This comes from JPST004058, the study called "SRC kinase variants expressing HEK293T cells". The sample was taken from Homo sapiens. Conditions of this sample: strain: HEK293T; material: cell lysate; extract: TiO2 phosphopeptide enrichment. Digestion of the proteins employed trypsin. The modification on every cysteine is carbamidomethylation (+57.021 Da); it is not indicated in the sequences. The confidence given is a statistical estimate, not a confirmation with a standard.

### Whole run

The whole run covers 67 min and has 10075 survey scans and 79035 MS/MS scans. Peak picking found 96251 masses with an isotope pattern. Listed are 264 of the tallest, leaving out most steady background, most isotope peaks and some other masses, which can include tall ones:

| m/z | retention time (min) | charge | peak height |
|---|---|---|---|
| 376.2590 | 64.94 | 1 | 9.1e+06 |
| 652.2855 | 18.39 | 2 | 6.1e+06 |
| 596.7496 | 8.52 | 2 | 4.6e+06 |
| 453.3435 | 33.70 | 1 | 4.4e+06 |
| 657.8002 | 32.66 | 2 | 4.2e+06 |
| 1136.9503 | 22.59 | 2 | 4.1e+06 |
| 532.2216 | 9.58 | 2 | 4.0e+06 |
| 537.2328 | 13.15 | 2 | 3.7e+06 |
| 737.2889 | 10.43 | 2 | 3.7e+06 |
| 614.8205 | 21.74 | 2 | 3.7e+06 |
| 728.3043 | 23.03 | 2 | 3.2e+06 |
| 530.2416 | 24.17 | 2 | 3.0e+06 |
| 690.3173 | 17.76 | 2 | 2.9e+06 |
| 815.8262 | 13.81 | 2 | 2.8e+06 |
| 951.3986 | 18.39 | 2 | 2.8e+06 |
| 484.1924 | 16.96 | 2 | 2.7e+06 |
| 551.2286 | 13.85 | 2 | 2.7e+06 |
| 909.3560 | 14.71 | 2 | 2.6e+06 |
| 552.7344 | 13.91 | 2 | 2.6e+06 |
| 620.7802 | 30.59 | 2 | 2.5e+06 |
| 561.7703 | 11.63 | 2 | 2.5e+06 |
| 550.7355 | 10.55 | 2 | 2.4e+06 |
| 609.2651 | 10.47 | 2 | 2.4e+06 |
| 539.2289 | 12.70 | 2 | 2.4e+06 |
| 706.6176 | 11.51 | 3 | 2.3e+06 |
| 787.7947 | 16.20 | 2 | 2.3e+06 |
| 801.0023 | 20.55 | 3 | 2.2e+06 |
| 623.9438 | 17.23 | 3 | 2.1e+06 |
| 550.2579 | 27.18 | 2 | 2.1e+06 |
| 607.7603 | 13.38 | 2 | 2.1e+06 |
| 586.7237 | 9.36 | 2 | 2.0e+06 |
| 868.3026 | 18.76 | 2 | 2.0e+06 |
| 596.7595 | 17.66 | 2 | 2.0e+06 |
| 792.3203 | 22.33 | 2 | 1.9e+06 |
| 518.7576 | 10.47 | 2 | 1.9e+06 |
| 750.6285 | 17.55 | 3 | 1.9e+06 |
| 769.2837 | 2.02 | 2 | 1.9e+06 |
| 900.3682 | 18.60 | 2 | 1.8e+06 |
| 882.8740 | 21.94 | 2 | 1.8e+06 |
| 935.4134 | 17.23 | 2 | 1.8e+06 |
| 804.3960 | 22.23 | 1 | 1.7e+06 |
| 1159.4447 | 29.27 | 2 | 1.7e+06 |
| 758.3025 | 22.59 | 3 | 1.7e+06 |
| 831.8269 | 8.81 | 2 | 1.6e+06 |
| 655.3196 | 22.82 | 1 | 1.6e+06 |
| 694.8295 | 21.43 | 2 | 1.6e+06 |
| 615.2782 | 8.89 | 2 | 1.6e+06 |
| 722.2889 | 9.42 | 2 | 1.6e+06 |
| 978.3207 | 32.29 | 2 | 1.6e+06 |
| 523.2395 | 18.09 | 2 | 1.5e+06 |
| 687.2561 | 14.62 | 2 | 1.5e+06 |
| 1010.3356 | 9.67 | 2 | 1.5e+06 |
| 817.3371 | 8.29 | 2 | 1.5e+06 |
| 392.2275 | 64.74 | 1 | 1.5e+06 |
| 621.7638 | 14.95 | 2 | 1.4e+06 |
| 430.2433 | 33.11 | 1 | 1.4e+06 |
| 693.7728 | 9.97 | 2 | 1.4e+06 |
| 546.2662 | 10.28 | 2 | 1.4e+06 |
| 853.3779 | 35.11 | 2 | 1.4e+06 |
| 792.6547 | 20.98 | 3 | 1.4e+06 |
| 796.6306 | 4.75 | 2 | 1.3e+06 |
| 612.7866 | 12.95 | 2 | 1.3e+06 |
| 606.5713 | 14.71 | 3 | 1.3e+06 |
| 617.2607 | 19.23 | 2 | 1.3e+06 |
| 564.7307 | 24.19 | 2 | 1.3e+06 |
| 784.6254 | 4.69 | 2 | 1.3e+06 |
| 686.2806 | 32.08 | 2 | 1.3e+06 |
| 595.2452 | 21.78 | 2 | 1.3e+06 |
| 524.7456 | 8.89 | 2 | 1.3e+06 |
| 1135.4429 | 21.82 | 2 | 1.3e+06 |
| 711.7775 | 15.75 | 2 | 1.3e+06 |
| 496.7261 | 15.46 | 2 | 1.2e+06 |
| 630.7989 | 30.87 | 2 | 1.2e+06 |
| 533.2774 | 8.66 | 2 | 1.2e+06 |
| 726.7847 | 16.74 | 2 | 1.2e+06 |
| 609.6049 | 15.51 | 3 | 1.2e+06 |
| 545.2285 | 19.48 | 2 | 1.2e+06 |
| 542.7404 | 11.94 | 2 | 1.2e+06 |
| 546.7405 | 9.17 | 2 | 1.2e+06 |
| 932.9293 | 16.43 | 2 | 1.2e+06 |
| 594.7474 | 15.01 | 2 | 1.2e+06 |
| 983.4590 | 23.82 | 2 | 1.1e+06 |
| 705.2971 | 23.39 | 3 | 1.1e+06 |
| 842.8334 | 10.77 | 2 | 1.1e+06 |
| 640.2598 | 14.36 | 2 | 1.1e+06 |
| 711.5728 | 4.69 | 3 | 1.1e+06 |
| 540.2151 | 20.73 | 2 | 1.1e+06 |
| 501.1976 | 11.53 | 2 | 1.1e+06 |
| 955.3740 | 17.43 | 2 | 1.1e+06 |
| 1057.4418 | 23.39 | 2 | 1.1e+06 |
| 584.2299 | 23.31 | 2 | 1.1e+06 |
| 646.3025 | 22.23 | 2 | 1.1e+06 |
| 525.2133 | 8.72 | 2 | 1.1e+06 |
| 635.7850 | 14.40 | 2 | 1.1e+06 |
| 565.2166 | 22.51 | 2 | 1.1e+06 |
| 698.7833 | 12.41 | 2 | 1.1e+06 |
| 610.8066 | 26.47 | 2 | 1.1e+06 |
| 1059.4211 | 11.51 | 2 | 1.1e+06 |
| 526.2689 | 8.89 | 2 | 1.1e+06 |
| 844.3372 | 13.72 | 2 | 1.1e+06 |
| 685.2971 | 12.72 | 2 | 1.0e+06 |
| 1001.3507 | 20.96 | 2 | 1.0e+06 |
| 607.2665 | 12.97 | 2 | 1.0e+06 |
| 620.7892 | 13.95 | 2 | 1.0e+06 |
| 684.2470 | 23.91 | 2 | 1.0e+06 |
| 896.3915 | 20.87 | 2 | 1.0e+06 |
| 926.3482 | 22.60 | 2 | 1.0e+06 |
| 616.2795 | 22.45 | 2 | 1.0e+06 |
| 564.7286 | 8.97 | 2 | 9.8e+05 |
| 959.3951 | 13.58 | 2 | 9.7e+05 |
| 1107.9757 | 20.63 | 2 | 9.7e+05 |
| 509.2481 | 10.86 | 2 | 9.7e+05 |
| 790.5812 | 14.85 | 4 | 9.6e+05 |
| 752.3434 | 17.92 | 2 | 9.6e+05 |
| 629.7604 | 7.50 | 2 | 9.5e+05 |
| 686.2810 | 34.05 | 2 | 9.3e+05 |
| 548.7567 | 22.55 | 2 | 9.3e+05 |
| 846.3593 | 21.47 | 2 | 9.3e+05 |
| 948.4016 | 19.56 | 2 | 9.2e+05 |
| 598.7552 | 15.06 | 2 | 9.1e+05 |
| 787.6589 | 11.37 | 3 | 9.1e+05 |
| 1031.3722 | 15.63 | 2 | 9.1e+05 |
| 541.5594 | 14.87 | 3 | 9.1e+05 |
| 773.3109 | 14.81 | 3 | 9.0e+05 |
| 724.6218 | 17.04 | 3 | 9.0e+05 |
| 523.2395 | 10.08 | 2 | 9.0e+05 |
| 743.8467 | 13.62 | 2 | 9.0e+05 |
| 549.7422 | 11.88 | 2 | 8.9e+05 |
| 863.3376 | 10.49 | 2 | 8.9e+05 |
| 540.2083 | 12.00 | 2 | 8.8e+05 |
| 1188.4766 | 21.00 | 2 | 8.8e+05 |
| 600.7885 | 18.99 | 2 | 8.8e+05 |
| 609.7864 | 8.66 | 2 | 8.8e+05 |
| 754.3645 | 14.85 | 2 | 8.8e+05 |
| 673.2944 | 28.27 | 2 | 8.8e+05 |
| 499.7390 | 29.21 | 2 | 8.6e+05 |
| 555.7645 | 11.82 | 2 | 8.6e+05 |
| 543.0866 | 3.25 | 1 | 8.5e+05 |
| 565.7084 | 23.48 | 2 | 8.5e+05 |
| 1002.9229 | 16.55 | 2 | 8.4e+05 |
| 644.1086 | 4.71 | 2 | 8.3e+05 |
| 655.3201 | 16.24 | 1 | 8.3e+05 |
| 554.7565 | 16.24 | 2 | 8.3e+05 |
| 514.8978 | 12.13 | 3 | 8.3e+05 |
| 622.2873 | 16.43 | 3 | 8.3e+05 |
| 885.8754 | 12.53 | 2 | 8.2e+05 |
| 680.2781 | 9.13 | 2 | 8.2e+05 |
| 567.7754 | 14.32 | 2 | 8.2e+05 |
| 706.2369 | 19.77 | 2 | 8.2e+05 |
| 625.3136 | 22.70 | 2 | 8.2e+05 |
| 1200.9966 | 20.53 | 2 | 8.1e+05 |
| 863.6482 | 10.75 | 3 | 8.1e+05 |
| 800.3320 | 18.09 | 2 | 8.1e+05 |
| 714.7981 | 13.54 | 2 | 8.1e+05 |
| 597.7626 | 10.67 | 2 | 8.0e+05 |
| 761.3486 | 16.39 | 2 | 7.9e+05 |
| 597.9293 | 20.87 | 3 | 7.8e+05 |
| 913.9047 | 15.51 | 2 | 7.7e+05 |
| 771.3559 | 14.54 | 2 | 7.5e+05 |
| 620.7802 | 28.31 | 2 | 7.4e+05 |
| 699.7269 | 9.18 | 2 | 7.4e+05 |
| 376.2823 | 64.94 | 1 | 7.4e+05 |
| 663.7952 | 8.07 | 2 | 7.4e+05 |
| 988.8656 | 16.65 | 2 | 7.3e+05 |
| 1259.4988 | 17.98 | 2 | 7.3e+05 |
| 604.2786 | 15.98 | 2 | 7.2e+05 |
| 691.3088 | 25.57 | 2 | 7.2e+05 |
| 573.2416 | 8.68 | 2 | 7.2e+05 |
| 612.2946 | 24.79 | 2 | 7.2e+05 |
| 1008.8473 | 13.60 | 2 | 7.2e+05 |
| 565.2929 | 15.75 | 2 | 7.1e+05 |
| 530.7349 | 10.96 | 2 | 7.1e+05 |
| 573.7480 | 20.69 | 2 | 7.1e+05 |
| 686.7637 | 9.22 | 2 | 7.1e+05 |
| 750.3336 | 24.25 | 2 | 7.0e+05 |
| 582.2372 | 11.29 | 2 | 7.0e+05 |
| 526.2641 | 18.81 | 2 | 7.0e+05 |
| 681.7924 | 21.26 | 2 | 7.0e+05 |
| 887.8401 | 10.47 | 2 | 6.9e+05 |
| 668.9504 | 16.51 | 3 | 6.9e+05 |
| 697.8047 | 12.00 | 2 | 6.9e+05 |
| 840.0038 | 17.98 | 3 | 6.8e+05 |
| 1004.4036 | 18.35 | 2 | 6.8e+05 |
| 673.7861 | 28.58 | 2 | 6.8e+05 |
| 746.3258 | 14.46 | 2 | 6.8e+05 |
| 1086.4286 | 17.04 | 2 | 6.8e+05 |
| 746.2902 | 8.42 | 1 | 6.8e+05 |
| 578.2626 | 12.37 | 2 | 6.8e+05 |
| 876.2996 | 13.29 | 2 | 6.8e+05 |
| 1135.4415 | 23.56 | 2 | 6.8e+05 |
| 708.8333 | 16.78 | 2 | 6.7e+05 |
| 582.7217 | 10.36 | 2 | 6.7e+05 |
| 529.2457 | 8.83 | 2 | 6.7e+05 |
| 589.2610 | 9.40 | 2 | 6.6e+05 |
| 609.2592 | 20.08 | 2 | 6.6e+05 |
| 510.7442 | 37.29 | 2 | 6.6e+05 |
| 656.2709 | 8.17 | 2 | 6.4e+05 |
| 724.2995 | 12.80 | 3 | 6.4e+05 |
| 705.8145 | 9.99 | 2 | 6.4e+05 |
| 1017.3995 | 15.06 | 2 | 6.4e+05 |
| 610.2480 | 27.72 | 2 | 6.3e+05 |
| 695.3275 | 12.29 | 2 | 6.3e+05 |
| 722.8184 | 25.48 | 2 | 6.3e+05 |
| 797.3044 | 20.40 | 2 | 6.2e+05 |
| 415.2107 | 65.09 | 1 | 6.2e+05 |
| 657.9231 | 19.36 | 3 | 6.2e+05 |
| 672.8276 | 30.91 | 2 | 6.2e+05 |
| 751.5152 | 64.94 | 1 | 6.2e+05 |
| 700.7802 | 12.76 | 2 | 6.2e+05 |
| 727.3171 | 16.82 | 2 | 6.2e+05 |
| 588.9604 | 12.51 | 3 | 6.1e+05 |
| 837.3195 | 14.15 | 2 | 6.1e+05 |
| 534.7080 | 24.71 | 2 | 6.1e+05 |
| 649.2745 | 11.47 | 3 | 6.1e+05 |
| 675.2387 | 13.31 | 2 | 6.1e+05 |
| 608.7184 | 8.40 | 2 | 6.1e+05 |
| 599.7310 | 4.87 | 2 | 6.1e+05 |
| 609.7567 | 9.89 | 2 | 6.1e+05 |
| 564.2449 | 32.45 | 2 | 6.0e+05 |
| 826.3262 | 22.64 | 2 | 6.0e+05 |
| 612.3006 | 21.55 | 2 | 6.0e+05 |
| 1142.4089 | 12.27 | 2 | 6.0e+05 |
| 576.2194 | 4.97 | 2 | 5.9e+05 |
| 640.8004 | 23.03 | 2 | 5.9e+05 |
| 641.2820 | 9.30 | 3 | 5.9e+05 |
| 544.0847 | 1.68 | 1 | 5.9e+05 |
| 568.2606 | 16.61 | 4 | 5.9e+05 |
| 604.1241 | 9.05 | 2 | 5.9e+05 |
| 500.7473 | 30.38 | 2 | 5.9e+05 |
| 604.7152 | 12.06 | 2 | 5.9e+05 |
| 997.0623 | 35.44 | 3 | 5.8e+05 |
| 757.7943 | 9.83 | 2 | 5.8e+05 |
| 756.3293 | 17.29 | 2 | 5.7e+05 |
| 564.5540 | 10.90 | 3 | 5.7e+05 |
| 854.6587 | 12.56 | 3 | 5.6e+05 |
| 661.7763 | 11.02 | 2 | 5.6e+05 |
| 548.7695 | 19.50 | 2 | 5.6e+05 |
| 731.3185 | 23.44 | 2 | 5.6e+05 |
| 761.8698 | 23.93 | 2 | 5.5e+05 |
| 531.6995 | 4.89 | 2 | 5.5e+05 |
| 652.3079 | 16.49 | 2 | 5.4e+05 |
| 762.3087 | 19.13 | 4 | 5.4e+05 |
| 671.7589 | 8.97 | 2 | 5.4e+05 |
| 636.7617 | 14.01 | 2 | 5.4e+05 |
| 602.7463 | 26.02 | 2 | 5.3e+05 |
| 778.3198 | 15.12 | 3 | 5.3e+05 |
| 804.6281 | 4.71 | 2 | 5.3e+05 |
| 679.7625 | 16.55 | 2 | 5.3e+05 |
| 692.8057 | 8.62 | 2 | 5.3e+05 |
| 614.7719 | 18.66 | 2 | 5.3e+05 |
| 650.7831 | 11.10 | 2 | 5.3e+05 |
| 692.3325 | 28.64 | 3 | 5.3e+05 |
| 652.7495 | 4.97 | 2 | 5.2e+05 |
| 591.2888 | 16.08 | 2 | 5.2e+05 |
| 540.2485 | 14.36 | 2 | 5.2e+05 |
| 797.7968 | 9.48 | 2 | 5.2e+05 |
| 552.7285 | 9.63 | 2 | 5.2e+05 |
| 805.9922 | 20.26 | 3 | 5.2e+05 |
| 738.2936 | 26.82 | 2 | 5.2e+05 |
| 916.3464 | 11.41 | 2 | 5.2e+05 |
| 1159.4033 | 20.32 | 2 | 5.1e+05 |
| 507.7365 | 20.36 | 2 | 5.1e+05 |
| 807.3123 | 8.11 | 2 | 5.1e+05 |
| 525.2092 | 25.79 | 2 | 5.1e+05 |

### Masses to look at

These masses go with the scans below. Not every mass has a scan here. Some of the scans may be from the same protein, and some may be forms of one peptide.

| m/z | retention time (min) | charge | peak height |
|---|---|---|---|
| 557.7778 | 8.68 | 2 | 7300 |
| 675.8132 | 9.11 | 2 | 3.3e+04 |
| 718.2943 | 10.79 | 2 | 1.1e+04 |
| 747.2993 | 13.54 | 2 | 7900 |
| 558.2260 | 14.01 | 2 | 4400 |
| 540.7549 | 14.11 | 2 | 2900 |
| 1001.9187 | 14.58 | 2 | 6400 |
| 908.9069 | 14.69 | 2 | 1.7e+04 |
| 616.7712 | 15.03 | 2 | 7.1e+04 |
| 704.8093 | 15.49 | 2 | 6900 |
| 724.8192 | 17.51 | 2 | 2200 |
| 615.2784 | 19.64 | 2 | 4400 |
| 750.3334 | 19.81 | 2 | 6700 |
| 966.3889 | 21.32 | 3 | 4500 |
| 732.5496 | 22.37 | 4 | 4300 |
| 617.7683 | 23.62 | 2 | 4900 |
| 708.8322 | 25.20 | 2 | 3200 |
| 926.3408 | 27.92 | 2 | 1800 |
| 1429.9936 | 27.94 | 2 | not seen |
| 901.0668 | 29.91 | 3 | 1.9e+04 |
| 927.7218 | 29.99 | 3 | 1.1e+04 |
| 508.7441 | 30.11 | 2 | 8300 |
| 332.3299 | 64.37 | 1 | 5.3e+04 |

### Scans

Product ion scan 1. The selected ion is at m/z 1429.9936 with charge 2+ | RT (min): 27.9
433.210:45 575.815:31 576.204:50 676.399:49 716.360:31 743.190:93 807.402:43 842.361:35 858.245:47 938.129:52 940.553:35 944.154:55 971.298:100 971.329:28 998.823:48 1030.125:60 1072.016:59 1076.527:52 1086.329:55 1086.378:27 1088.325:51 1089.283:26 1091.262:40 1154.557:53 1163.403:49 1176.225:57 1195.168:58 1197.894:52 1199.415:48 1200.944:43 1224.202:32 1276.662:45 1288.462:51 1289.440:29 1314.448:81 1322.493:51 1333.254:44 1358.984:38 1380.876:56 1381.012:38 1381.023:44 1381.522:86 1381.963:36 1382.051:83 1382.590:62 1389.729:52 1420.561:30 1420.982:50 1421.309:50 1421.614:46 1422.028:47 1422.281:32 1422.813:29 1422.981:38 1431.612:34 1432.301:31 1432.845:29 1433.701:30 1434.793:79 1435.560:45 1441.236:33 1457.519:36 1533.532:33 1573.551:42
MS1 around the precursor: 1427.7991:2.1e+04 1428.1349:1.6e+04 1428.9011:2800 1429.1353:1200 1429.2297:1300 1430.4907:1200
Peptide: S(+79.97)GSNDDSDIDIQEDDES(+79.97)DSELEER
P(correct): 40%
Also possible: S(+79.97)GSNDDSDIDIQEDDESDS(+79.97)ELEER 30%; SGSNDDS(+79.97)DIDIQEDDES(+79.97)DSELEER 10%; none of these 20%
Identified fragments (top candidate):
433.21  y3
743.19  b7
971.30  b9
1086.33  b10
1199.42  b11
1288.46  y10
1381.01  precursor-H3PO4++
1381.52  precursor-H3PO4++ isotope

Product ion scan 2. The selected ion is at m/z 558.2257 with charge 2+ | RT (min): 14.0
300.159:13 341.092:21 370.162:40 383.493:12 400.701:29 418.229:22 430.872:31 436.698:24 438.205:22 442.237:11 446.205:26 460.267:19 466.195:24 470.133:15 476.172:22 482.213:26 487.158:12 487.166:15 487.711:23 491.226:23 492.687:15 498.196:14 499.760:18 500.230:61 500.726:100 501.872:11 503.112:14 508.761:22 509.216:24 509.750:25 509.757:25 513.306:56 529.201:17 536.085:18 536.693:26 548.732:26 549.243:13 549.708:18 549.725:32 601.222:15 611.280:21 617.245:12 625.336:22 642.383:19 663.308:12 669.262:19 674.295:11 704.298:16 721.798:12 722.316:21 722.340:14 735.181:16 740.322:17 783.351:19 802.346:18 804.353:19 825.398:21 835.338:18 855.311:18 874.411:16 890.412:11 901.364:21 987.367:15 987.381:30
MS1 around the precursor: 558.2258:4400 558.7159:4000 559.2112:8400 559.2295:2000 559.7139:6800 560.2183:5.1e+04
Peptide: QSCELSPS(+79.97)K
P(correct): 50%
Also possible: QSCELS(+79.97)PSK 45%
Identified fragments (top candidate):
487.16  b4-H2O
498.20  y4
513.31  y5-H3PO4
549.71  precursor-NH3++
611.28  y5
722.32  y6-H2O
740.32  y6
802.35  b7
987.38  y8

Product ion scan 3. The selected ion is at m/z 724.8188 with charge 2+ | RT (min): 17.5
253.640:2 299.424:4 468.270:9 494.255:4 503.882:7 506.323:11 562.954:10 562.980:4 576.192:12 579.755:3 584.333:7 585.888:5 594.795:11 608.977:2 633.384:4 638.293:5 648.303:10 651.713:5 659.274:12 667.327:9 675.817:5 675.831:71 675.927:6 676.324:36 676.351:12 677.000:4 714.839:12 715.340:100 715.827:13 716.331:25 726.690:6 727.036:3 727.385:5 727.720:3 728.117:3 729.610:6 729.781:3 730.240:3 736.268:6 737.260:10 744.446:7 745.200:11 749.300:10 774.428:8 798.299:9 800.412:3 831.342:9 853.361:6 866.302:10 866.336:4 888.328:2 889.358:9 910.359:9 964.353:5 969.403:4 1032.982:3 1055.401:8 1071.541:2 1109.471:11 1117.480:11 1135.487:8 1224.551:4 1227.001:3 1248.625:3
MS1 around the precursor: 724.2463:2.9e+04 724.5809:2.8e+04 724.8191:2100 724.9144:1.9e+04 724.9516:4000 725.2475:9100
Peptide: KLDQVESGS(+79.97)YDK
P(correct): 75%
Also possible: KLDQVES(+79.97)GSYDK 5%; KLDQVESGSY(+79.97)DK 5%
Identified fragments (top candidate):
584.33  b5
675.83  precursor-H3PO4++
715.83  precursor-H2O++
736.27  y6
800.41  b7
964.35  y8
1109.47  y10-H3PO4

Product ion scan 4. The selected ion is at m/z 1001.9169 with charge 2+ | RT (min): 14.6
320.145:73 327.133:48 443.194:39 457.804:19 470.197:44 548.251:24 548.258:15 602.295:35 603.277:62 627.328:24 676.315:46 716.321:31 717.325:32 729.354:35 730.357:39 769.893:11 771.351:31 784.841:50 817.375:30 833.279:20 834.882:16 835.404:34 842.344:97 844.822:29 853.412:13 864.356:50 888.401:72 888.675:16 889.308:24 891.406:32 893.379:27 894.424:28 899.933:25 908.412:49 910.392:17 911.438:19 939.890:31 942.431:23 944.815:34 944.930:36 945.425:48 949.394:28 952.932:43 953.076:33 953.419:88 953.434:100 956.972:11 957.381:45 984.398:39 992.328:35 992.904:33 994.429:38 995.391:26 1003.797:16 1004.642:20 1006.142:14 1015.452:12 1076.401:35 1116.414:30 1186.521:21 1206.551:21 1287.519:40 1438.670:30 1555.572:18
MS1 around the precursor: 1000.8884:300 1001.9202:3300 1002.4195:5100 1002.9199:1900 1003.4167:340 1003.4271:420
Peptide: EEQKSNTAGS(+79.97)QSQVETEA
P(correct): 95%
Identified fragments:
320.15  y3
548.26  y5
676.32  y6
716.32  b6
817.38  b7
842.34  b15++
864.36  y16-NH3++
888.40  b8
891.41  y8
908.41  b17-H3PO4++
945.43  b9
952.93  precursor-H3PO4++
957.38  b17++
992.90  precursor-H2O++
1287.52  y12

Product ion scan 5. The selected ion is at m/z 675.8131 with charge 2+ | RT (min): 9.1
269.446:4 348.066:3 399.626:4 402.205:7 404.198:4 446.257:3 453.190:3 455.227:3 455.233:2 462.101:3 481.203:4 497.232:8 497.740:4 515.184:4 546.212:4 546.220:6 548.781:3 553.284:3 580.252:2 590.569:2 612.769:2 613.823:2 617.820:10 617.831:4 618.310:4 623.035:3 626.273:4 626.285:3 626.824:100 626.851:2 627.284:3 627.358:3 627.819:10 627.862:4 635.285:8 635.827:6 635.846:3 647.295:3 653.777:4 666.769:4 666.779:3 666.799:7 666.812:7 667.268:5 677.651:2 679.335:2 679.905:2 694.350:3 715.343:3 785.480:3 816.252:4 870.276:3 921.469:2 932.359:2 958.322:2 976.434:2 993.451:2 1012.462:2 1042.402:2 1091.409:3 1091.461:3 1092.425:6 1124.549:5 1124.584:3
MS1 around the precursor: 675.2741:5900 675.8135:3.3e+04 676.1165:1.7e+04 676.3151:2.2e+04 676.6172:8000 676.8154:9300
Peptide: RSASAS(+79.97)HQADIK
P(correct): 80%
Also possible: RSAS(+79.97)ASHQADIK 5%; none of these 15%
Identified fragments (top candidate):
402.21  b4
404.20  b8-H3PO4++
446.26  y4
453.19  b8++
455.23  b5-H2O
497.23  b10-H3PO4++
546.22  b10++
548.78  y11-H3PO4++
626.82  precursor-H3PO4++
666.81  precursor-H2O++
679.34  b7-H3PO4
694.35  y6-NH3
993.45  b10-H3PO4
1091.41  b10

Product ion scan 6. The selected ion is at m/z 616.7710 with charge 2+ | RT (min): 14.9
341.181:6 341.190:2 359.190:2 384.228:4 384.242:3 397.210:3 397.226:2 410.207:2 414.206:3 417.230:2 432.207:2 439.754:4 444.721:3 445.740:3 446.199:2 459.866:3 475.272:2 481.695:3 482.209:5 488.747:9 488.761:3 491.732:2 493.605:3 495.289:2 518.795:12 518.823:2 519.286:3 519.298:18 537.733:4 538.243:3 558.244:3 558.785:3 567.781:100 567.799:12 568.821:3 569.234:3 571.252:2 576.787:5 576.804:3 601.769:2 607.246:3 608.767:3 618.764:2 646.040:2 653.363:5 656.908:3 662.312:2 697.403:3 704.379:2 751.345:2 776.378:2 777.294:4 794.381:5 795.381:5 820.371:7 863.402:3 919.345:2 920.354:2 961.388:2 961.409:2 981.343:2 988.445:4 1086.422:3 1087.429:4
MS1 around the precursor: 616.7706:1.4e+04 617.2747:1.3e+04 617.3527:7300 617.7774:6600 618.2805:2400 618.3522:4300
Peptide: SALS(+79.97)PSKS(+79.97)PAK
P(correct): 90%
Also possible: SALSPS(+79.97)KS(+79.97)PAK 10%
Identified fragments (top candidate):
341.18  b4-H3PO4
384.23  y4-H3PO4
432.21  y8-H3PO4++
482.21  y4
488.75  y9-H3PO4++
537.73  y9++
567.78  precursor-H3PO4++
653.36  b7-H3PO4
751.35  b7
776.38  y7-H2O
794.38  y7
820.37  b8-H3PO4
863.40  y8-H3PO4
961.39  y8
988.45  b10-H3PO4
1086.42  b10

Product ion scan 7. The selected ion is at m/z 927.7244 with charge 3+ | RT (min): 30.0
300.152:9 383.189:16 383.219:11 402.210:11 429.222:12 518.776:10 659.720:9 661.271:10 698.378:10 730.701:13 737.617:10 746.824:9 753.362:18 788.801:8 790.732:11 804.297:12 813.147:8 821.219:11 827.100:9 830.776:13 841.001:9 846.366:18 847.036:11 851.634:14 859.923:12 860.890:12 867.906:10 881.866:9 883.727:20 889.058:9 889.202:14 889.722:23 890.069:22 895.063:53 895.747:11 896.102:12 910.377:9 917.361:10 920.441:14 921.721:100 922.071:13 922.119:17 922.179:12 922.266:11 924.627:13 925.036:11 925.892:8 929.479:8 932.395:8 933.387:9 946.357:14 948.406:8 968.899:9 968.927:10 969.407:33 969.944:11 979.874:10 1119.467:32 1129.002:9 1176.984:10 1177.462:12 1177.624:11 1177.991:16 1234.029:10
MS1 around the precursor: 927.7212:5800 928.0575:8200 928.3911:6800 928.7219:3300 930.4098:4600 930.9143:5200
Peptide: none found

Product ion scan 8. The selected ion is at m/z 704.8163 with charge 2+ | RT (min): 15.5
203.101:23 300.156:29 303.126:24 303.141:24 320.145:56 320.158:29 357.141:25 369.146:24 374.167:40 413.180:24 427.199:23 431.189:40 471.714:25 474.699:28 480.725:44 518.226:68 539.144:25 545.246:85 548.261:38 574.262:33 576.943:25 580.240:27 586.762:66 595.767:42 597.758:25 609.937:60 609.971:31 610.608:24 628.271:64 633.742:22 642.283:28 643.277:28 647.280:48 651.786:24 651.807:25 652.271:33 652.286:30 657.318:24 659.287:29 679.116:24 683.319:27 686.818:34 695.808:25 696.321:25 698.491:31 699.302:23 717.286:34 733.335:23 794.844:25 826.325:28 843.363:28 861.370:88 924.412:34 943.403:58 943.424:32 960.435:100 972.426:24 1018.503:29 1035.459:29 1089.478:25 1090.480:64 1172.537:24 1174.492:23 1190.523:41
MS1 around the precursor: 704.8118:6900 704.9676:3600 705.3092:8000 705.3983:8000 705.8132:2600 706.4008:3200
Peptide: SNTAGSQSQVETEA
P(correct): 99%
Identified fragments:
303.13  b3
320.15  y3
357.14  b4-NH3
374.17  b4
413.18  b5-H2O
431.19  b5
518.23  b6
548.26  y5
628.27  b7-H2O
659.29  y6-NH3
695.81  precursor-H2O++
843.36  b9-H2O
861.37  b9
943.40  b10-NH3
960.44  b10
1035.46  y10
1089.48  b11
1190.52  b12

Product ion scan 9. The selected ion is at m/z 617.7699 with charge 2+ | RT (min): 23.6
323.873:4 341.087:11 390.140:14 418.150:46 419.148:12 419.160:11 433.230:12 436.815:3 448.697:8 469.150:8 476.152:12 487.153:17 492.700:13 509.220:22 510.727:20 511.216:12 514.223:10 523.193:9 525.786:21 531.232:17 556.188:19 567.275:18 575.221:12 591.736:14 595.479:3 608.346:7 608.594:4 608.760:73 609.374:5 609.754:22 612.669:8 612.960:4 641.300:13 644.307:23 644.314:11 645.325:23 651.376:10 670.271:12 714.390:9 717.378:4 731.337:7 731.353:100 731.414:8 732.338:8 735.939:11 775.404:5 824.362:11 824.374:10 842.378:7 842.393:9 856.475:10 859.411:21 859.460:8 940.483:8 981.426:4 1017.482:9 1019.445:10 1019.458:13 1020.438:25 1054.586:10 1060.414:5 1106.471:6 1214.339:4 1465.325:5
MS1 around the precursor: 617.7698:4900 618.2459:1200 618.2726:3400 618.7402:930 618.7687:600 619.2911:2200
Peptide: QSCQSLIY(+79.97)R
P(correct): 99%
Identified fragments:
418.15  y2
487.15  b4-NH3
531.23  y3
608.76  precursor-H2O++
644.31  y4
731.35  y5
842.38  y6-NH3
859.41  y6
1019.45  y7
1060.41  b8
1106.47  y8

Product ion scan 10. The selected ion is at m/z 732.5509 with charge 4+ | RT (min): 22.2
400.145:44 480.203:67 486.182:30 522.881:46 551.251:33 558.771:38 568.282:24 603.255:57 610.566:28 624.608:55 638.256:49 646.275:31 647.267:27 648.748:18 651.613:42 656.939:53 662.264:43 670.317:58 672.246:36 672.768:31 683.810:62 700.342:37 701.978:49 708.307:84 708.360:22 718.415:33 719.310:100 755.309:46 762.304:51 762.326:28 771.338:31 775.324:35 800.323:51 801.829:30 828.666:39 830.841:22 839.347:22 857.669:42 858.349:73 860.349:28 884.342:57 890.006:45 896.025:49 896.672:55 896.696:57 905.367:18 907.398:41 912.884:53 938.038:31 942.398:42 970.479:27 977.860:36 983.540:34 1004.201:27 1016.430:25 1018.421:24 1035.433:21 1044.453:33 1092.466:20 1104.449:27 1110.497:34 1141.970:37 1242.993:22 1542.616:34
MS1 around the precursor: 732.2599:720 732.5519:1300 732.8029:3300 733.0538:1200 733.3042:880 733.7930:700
Peptide: LQDSSDPDTGSEEEGSSRLS(+79.97)PPHS(+79.97)PR
P(correct): 55%
Also possible: LQDSSDPDTGSEEEGSS(+79.97)RLSPPHS(+79.97)PR 10%; LQDSSDPDTGSEEEGS(+79.97)SRLSPPHS(+79.97)PR 10%; LQDSSDPDTGSEEEGSS(+79.97)RLS(+79.97)PPHSPR 5%; none of these 20%
Identified fragments (top candidate):
522.88  y13+++
646.28  b6
647.27  y10++
656.94  y17+++
670.32  y12-H3PO4++
719.31  y12++
775.32  y13-NH3++
828.67  y22+++
839.35  y7-H3PO4
857.67  y23+++
858.35  b8
896.03  y24+++
907.40  y16-H3PO4++
912.88  y15++
1016.43  b10
1035.43  y18++
1092.47  y20-H3PO4++

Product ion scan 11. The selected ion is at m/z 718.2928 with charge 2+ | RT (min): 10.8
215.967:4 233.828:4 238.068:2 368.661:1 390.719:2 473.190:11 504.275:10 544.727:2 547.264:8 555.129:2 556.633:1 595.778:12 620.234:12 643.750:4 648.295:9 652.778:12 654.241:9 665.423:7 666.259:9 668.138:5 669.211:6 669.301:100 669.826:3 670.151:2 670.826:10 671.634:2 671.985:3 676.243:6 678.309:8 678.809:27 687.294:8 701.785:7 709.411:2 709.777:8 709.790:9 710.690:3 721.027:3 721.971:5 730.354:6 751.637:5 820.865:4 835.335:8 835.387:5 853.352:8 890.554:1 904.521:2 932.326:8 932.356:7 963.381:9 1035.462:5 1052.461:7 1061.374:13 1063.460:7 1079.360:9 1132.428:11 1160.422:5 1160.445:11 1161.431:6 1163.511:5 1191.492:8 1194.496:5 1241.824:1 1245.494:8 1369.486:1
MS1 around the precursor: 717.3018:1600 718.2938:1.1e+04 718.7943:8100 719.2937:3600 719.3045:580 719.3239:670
Peptide: YRSDS(+79.97)QDEVEK
P(correct): 50%
Also possible: YRS(+79.97)DSQDEVEK 35%; none of these 15%
Identified fragments (top candidate):
473.19  internal-DEVE
504.28  y4
669.30  precursor-H3PO4++
709.78  precursor-NH3++
932.33  b7
963.38  b8-H3PO4
1061.37  b8
1132.43  a9
1160.42  b9
1161.43  b9 isotope
1191.49  b10-H3PO4

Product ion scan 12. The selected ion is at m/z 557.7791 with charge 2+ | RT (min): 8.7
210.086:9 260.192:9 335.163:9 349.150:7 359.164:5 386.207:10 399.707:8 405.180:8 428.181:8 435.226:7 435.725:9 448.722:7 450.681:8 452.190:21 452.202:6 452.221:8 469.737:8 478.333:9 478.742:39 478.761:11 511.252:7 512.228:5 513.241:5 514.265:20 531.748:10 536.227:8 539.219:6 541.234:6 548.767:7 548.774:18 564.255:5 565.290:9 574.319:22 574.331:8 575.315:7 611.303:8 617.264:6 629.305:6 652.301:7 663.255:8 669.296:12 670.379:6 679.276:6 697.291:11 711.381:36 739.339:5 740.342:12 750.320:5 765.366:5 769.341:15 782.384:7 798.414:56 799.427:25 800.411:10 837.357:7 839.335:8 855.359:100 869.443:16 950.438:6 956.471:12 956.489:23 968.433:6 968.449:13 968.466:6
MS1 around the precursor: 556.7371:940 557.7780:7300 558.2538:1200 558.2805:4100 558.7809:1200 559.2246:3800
Peptide: SASASHQADIK
P(correct): 99%
Identified fragments:
260.19  y2
399.71  y7++
428.18  b9++
435.23  y8++
452.19  internal-HQAD
469.74  y9-H2O++
478.74  y9++
513.24  a6
514.27  y10++
541.23  b6
548.77  precursor-H2O++
574.32  y5
669.30  b7
711.38  y6
740.34  b8
798.41  y7
837.36  b9-H2O
855.36  b9
869.44  y8
950.44  b10-H2O
956.47  y9
968.45  b10

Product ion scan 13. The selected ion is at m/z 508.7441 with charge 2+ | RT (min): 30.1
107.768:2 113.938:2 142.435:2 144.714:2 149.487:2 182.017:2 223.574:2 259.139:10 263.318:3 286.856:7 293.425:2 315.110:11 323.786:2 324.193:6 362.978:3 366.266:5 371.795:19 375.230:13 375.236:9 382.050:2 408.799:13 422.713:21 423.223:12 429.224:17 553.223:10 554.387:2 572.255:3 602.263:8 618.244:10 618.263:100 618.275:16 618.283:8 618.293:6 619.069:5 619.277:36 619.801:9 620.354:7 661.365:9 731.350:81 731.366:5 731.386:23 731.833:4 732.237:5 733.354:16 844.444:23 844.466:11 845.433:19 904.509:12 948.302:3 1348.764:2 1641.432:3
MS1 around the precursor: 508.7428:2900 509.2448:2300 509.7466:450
Peptide: GDIIY(+79.97)VTR
P(correct): 85%
Also possible: none of these 15%
Identified fragments:
259.14  y2-NH3
375.24  y3
422.71  y6++
618.26  y4
731.35  y5
844.44  y6

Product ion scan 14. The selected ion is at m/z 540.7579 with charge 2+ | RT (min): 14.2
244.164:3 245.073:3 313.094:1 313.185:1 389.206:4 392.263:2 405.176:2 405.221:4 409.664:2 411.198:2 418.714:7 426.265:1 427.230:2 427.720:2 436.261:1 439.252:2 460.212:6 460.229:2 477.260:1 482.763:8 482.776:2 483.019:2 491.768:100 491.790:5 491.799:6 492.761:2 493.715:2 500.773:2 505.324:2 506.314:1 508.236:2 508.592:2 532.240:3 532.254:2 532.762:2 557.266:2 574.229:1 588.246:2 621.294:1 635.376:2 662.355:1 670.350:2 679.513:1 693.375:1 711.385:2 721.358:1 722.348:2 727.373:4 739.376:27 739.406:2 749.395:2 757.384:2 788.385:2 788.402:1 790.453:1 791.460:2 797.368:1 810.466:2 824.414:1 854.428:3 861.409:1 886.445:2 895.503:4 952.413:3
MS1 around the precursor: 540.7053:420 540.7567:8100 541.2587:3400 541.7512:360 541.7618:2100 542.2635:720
Peptide: SSERPLS(+79.97)PK
P(correct): 99%
Identified fragments:
244.16  y2
313.19  y3-H3PO4
389.21  y6++
418.71  b8-H3PO4++
426.27  y4-H3PO4
460.21  b4
491.77  precursor-H3PO4++
532.24  precursor-NH3++
557.27  b5
621.29  y5
670.35  b6
739.38  b7-H3PO4
895.50  y8-H3PO4

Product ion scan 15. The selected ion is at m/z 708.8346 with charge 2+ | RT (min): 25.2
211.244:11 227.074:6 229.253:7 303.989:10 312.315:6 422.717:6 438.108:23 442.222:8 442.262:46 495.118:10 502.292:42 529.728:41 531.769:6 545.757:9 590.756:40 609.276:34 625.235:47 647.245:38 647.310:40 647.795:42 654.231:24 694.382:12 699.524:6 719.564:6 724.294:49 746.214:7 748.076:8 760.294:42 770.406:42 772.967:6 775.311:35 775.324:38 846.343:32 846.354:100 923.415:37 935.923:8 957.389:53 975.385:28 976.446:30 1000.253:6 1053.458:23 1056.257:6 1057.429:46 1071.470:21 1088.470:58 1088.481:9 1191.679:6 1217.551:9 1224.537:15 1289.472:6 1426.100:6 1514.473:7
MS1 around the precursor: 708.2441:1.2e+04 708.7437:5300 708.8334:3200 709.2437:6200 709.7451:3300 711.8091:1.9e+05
Peptide: SLQLEAQTY(+79.97)QR
P(correct): 99%
Identified fragments:
442.26  b4
647.25  y4
770.41  b7
775.31  y5
846.35  y6
957.39  y7-H2O
975.39  y7
1071.47  y8-NH3
1088.48  y8
1224.54  b10-H2O

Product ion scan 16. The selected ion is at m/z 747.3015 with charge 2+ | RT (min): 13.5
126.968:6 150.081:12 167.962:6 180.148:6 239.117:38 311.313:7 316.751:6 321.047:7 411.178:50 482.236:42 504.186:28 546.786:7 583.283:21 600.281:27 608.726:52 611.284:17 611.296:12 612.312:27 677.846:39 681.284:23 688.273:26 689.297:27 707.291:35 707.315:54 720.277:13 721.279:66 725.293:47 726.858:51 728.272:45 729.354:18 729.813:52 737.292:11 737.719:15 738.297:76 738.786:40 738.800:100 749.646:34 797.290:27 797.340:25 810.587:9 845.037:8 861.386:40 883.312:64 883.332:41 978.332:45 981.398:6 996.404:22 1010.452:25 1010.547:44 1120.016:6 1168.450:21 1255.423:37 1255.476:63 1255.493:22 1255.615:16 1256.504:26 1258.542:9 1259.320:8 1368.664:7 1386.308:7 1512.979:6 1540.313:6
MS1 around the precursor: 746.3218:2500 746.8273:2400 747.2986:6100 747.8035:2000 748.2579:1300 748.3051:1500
Peptide: THSGVEYSEY(+79.97)NK
P(correct): 99%
Identified fragments:
239.12  b2
482.24  b5
504.19  y3
583.28  a6
611.28  b6
688.27  y11-NH3++
720.28  y5
738.30  precursor-H2O++
738.79  precursor-NH3++
738.80  precursor-H2O++ isotope
861.39  b8
883.33  y6
1168.45  y9
1255.49  y10
1256.50  y10 isotope

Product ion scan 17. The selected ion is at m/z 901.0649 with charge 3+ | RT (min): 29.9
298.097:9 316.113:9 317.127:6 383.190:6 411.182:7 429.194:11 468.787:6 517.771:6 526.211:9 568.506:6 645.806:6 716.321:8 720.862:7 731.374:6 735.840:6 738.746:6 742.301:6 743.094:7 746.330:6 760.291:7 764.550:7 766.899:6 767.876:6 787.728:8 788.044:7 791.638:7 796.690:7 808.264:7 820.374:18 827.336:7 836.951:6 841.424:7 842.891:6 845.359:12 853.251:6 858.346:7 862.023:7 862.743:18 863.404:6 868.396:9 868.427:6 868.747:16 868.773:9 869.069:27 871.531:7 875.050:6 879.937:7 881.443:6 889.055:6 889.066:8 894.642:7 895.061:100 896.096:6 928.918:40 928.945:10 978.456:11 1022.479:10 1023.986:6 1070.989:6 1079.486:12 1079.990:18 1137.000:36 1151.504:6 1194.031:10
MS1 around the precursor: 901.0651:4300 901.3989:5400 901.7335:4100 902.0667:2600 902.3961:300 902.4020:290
Peptide: EDALDDSVSSSSVHAS(+79.97)PLASS(+79.97)PVRK
P(correct): 55%
Also possible: EDALDDSVSSSSVHAS(+79.97)PLAS(+79.97)SPVRK 20%; none of these 25%
Identified fragments (top candidate):
316.11  b3
411.18  b4-H2O
429.19  b4
468.79  y9-H3PO4++
517.77  y9++
526.21  b5-H2O
746.33  y13-NH3++
827.34  b8-H2O
845.36  b8
868.40  precursor-H3PO4+++
879.94  y17-H3PO4++
895.06  precursor-H2O+++
928.92  y17++
978.46  y18++
1070.99  y20-NH3++
1079.49  y20++
1079.99  y20++ isotope
1137.00  y21++

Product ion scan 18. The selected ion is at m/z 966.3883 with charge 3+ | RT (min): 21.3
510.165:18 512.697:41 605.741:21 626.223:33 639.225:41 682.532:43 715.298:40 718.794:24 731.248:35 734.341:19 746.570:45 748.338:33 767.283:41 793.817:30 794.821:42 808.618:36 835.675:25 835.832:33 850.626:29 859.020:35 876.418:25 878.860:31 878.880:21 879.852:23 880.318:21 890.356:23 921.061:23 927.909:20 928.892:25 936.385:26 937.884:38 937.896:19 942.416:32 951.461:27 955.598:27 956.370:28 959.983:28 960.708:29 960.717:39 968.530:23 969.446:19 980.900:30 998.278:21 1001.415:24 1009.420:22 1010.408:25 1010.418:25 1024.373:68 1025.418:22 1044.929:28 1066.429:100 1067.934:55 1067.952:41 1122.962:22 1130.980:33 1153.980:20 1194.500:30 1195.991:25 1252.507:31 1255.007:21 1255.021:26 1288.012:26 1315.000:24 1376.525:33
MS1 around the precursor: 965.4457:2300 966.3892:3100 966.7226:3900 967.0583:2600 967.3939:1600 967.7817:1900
Peptide: YCADQQPENHEVDTSVSGAGCTTY(+79.97)K
P(correct): 90%
Identified fragments:
510.17  b4
512.70  y9++
605.74  y11++
793.82  b13++
835.83  b14-NH3++
878.86  b15-H2O++
880.32  y7
960.71  precursor-NH3+++
980.90  b17++
1009.42  b18++
1024.37  y9
1044.93  b19++
1066.43  y19++
1194.50  y21++

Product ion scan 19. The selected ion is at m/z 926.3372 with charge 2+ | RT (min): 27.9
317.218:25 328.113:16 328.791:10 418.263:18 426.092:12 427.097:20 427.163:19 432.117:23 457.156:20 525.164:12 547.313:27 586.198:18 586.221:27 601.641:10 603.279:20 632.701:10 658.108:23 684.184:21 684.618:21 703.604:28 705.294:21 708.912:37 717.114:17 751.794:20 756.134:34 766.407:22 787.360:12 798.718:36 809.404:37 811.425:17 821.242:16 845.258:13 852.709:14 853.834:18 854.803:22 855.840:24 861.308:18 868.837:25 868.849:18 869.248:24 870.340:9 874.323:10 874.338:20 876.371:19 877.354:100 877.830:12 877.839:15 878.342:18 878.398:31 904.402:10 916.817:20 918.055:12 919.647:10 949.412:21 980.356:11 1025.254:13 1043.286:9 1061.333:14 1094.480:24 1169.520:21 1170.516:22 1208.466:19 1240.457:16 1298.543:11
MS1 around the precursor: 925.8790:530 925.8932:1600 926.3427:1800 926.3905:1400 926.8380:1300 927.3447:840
Peptide: S(+79.97)EEEEDDEDFETAVK
P(correct): 99%
Identified fragments:
317.22  y3
328.11  b3-H3PO4
418.26  y4
426.09  b3
457.16  b4-H3PO4
547.31  y5
586.20  b5-H3PO4
684.18  b5
705.29  y12-NH3++
809.40  y7
877.35  precursor-H3PO4++
1025.25  b8-H2O
1043.29  b8

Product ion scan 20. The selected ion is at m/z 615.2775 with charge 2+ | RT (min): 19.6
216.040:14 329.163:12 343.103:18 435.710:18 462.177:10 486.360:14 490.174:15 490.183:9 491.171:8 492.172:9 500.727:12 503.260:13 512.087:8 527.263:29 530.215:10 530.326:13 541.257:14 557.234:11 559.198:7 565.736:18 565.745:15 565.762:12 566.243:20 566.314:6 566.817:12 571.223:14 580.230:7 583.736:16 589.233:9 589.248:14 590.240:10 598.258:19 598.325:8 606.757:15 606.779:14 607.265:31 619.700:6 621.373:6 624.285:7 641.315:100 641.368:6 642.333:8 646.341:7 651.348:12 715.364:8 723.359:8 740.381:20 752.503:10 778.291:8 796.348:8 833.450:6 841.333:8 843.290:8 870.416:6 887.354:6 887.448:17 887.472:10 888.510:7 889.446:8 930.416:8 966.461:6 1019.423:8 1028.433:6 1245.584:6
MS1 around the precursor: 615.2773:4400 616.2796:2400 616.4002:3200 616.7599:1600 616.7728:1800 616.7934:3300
Peptide: VY(+79.97)FVNHNTR
P(correct): 99%
Identified fragments:
343.10  b2
435.71  y7-NH3++
462.18  a3
490.17  b3
527.26  y4
557.23  y8-NH3++
565.75  y8++
566.24  y8++ isotope
571.22  b4-H2O
589.25  b4
606.76  precursor-NH3++
624.29  y5-NH3
641.32  y5
723.36  y6-NH3
740.38  y6
870.42  y7-NH3
887.45  y7

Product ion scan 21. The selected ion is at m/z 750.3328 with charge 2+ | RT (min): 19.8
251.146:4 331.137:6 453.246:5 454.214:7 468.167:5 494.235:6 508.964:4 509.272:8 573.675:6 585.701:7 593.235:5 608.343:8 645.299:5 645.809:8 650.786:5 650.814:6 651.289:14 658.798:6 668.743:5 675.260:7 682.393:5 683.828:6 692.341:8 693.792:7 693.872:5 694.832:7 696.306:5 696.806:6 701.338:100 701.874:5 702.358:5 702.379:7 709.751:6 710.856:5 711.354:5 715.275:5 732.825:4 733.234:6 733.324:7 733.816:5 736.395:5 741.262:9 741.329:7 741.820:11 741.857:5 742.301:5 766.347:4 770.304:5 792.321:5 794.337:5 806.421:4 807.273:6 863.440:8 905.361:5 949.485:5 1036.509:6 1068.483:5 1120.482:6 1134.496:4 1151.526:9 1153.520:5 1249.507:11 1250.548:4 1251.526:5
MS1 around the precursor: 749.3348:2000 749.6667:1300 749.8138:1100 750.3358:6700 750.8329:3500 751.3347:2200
Peptide: LHDSSGS(+79.97)QVGTGFK
P(correct): 40%
Also possible: LHDSS(+79.97)GSQVGTGFK 35%; LHDS(+79.97)SGSQVGTGFK 20%
Identified fragments (top candidate):
251.15  b2
509.27  y5
608.34  y6
693.79  y13++
701.34  precursor-H3PO4++
736.40  y7
741.33  precursor-H2O++
741.82  precursor-NH3++
794.34  b8-H3PO4
949.49  y10-H3PO4
1036.51  y11-H3PO4
1134.50  y11
1151.53  y12-H3PO4
1249.51  y12

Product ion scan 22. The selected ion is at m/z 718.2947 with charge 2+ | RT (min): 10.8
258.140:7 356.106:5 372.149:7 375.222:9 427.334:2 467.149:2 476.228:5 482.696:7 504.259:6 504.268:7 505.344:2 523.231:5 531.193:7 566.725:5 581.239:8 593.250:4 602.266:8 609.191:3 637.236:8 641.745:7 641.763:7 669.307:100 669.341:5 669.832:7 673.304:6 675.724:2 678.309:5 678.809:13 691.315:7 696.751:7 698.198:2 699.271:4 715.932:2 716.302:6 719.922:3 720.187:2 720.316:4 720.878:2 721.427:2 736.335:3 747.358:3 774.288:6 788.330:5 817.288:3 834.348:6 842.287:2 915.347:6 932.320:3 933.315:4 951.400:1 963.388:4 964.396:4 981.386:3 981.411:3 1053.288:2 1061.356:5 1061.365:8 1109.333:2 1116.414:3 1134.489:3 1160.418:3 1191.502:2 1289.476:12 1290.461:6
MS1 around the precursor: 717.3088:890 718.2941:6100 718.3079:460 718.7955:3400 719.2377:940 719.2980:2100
Peptide: YRSDS(+79.97)QDEVEK
P(correct): 50%
Also possible: YRS(+79.97)DSQDEVEK 50%
Identified fragments (top candidate):
258.14  y2-H2O
375.22  y3
504.27  y4
602.27  y5-NH3
669.31  precursor-H3PO4++
747.36  y6
817.29  b6
834.35  b7-H3PO4
932.32  b7
933.32  b7 isotope
963.39  b8-H3PO4
964.40  b8-H3PO4 isotope
1061.36  b8
1116.41  y9
1160.42  b9
1191.50  b10-H3PO4
1289.48  b10

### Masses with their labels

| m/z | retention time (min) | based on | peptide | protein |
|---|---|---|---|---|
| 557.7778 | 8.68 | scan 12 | SASASHQADIK | LBR |
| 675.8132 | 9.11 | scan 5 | RSASAS(+79.97)HQADIK (site uncertain) | LBR |
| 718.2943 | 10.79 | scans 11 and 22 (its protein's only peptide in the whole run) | YRSDS(+79.97)QDEVEK (site uncertain) | MTFR1 (rests on one peptide) |
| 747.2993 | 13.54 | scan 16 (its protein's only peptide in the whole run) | THSGVEYSEY(+79.97)NK | ZFP1 (rests on one peptide) |
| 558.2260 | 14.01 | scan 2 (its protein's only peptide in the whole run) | QSCELSPS(+79.97)K (site uncertain) | RASA1 (rests on one peptide) |
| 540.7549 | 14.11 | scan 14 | SSERPLS(+79.97)PK | ARHGEF6 |
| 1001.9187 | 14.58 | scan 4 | EEQKSNTAGS(+79.97)QSQVETEA | FKBP4 |
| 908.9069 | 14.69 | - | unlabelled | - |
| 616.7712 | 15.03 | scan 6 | SALS(+79.97)PSKS(+79.97)PAK (site uncertain) | RANBP2 (or a close relative) |
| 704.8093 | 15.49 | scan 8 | SNTAGSQSQVETEA | FKBP4 |
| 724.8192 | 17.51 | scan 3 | KLDQVESGS(+79.97)YDK (site uncertain) | CCDC186 |
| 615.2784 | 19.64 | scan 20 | VY(+79.97)FVNHNTR | ITCH |
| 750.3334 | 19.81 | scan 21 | LHDSSGS(+79.97)QVGTGFK (site uncertain) | RANBP2 |
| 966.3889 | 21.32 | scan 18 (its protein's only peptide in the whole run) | YCADQQPENHEVDTSVSGAGCTTY(+79.97)K | RIMOC1 (rests on one peptide) |
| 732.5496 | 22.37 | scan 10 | LQDSSDPDTGSEEEGSSRLS(+79.97)PPHS(+79.97)PR (site uncertain) | ARHGEF2 |
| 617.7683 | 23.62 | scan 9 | QSCQSLIY(+79.97)R | GTF3C4 |
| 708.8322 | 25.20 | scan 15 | SLQLEAQTY(+79.97)QR | ARIH2 |
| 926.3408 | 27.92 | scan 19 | S(+79.97)EEEEDDEDFETAVK | RANBP2 |
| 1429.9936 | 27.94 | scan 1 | S(+79.97)GSNDDSDIDIQEDDES(+79.97)DSELEER (only a guess) | CLUAP1, if the peptide is right |
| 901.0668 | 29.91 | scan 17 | EDALDDSVSSSSVHAS(+79.97)PLASS(+79.97)PVRK (uncertain) | RANBP2 (or a close relative), if the peptide is right |
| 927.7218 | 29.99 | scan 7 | unlabelled | - |
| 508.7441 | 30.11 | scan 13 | GDIIY(+79.97)VTR | ARHGEF6 |
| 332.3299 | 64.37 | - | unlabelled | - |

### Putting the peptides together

- Scans 4 and 8: 2 peptides of Peptidyl-prolyl cis-trans isomerase FKBP4 (FKBP4, Q02790). These scans cover residues 442-459 of its 459 residues.
- Scans 5 and 12: 2 peptides of Delta(14)-sterol reductase LBR (LBR, Q14739). These scans cover residues 96-107 of its 615 residues.
- Scans 6, 19 and 21: 3 peptides of E3 SUMO-protein ligase RanBP2 (RANBP2, P49792). These scans cover residues 1829-1842, 2273-2283 and 2668-2682 of its 3224 residues. 1 of the peptides could also come from a close relative. Scan 17 may belong here too.
- Scans 13 and 14: 2 peptides of Rho guanine nucleotide exchange factor 6 (ARHGEF6, Q15052). These scans cover residues 184-191 and 219-227 of its 776 residues.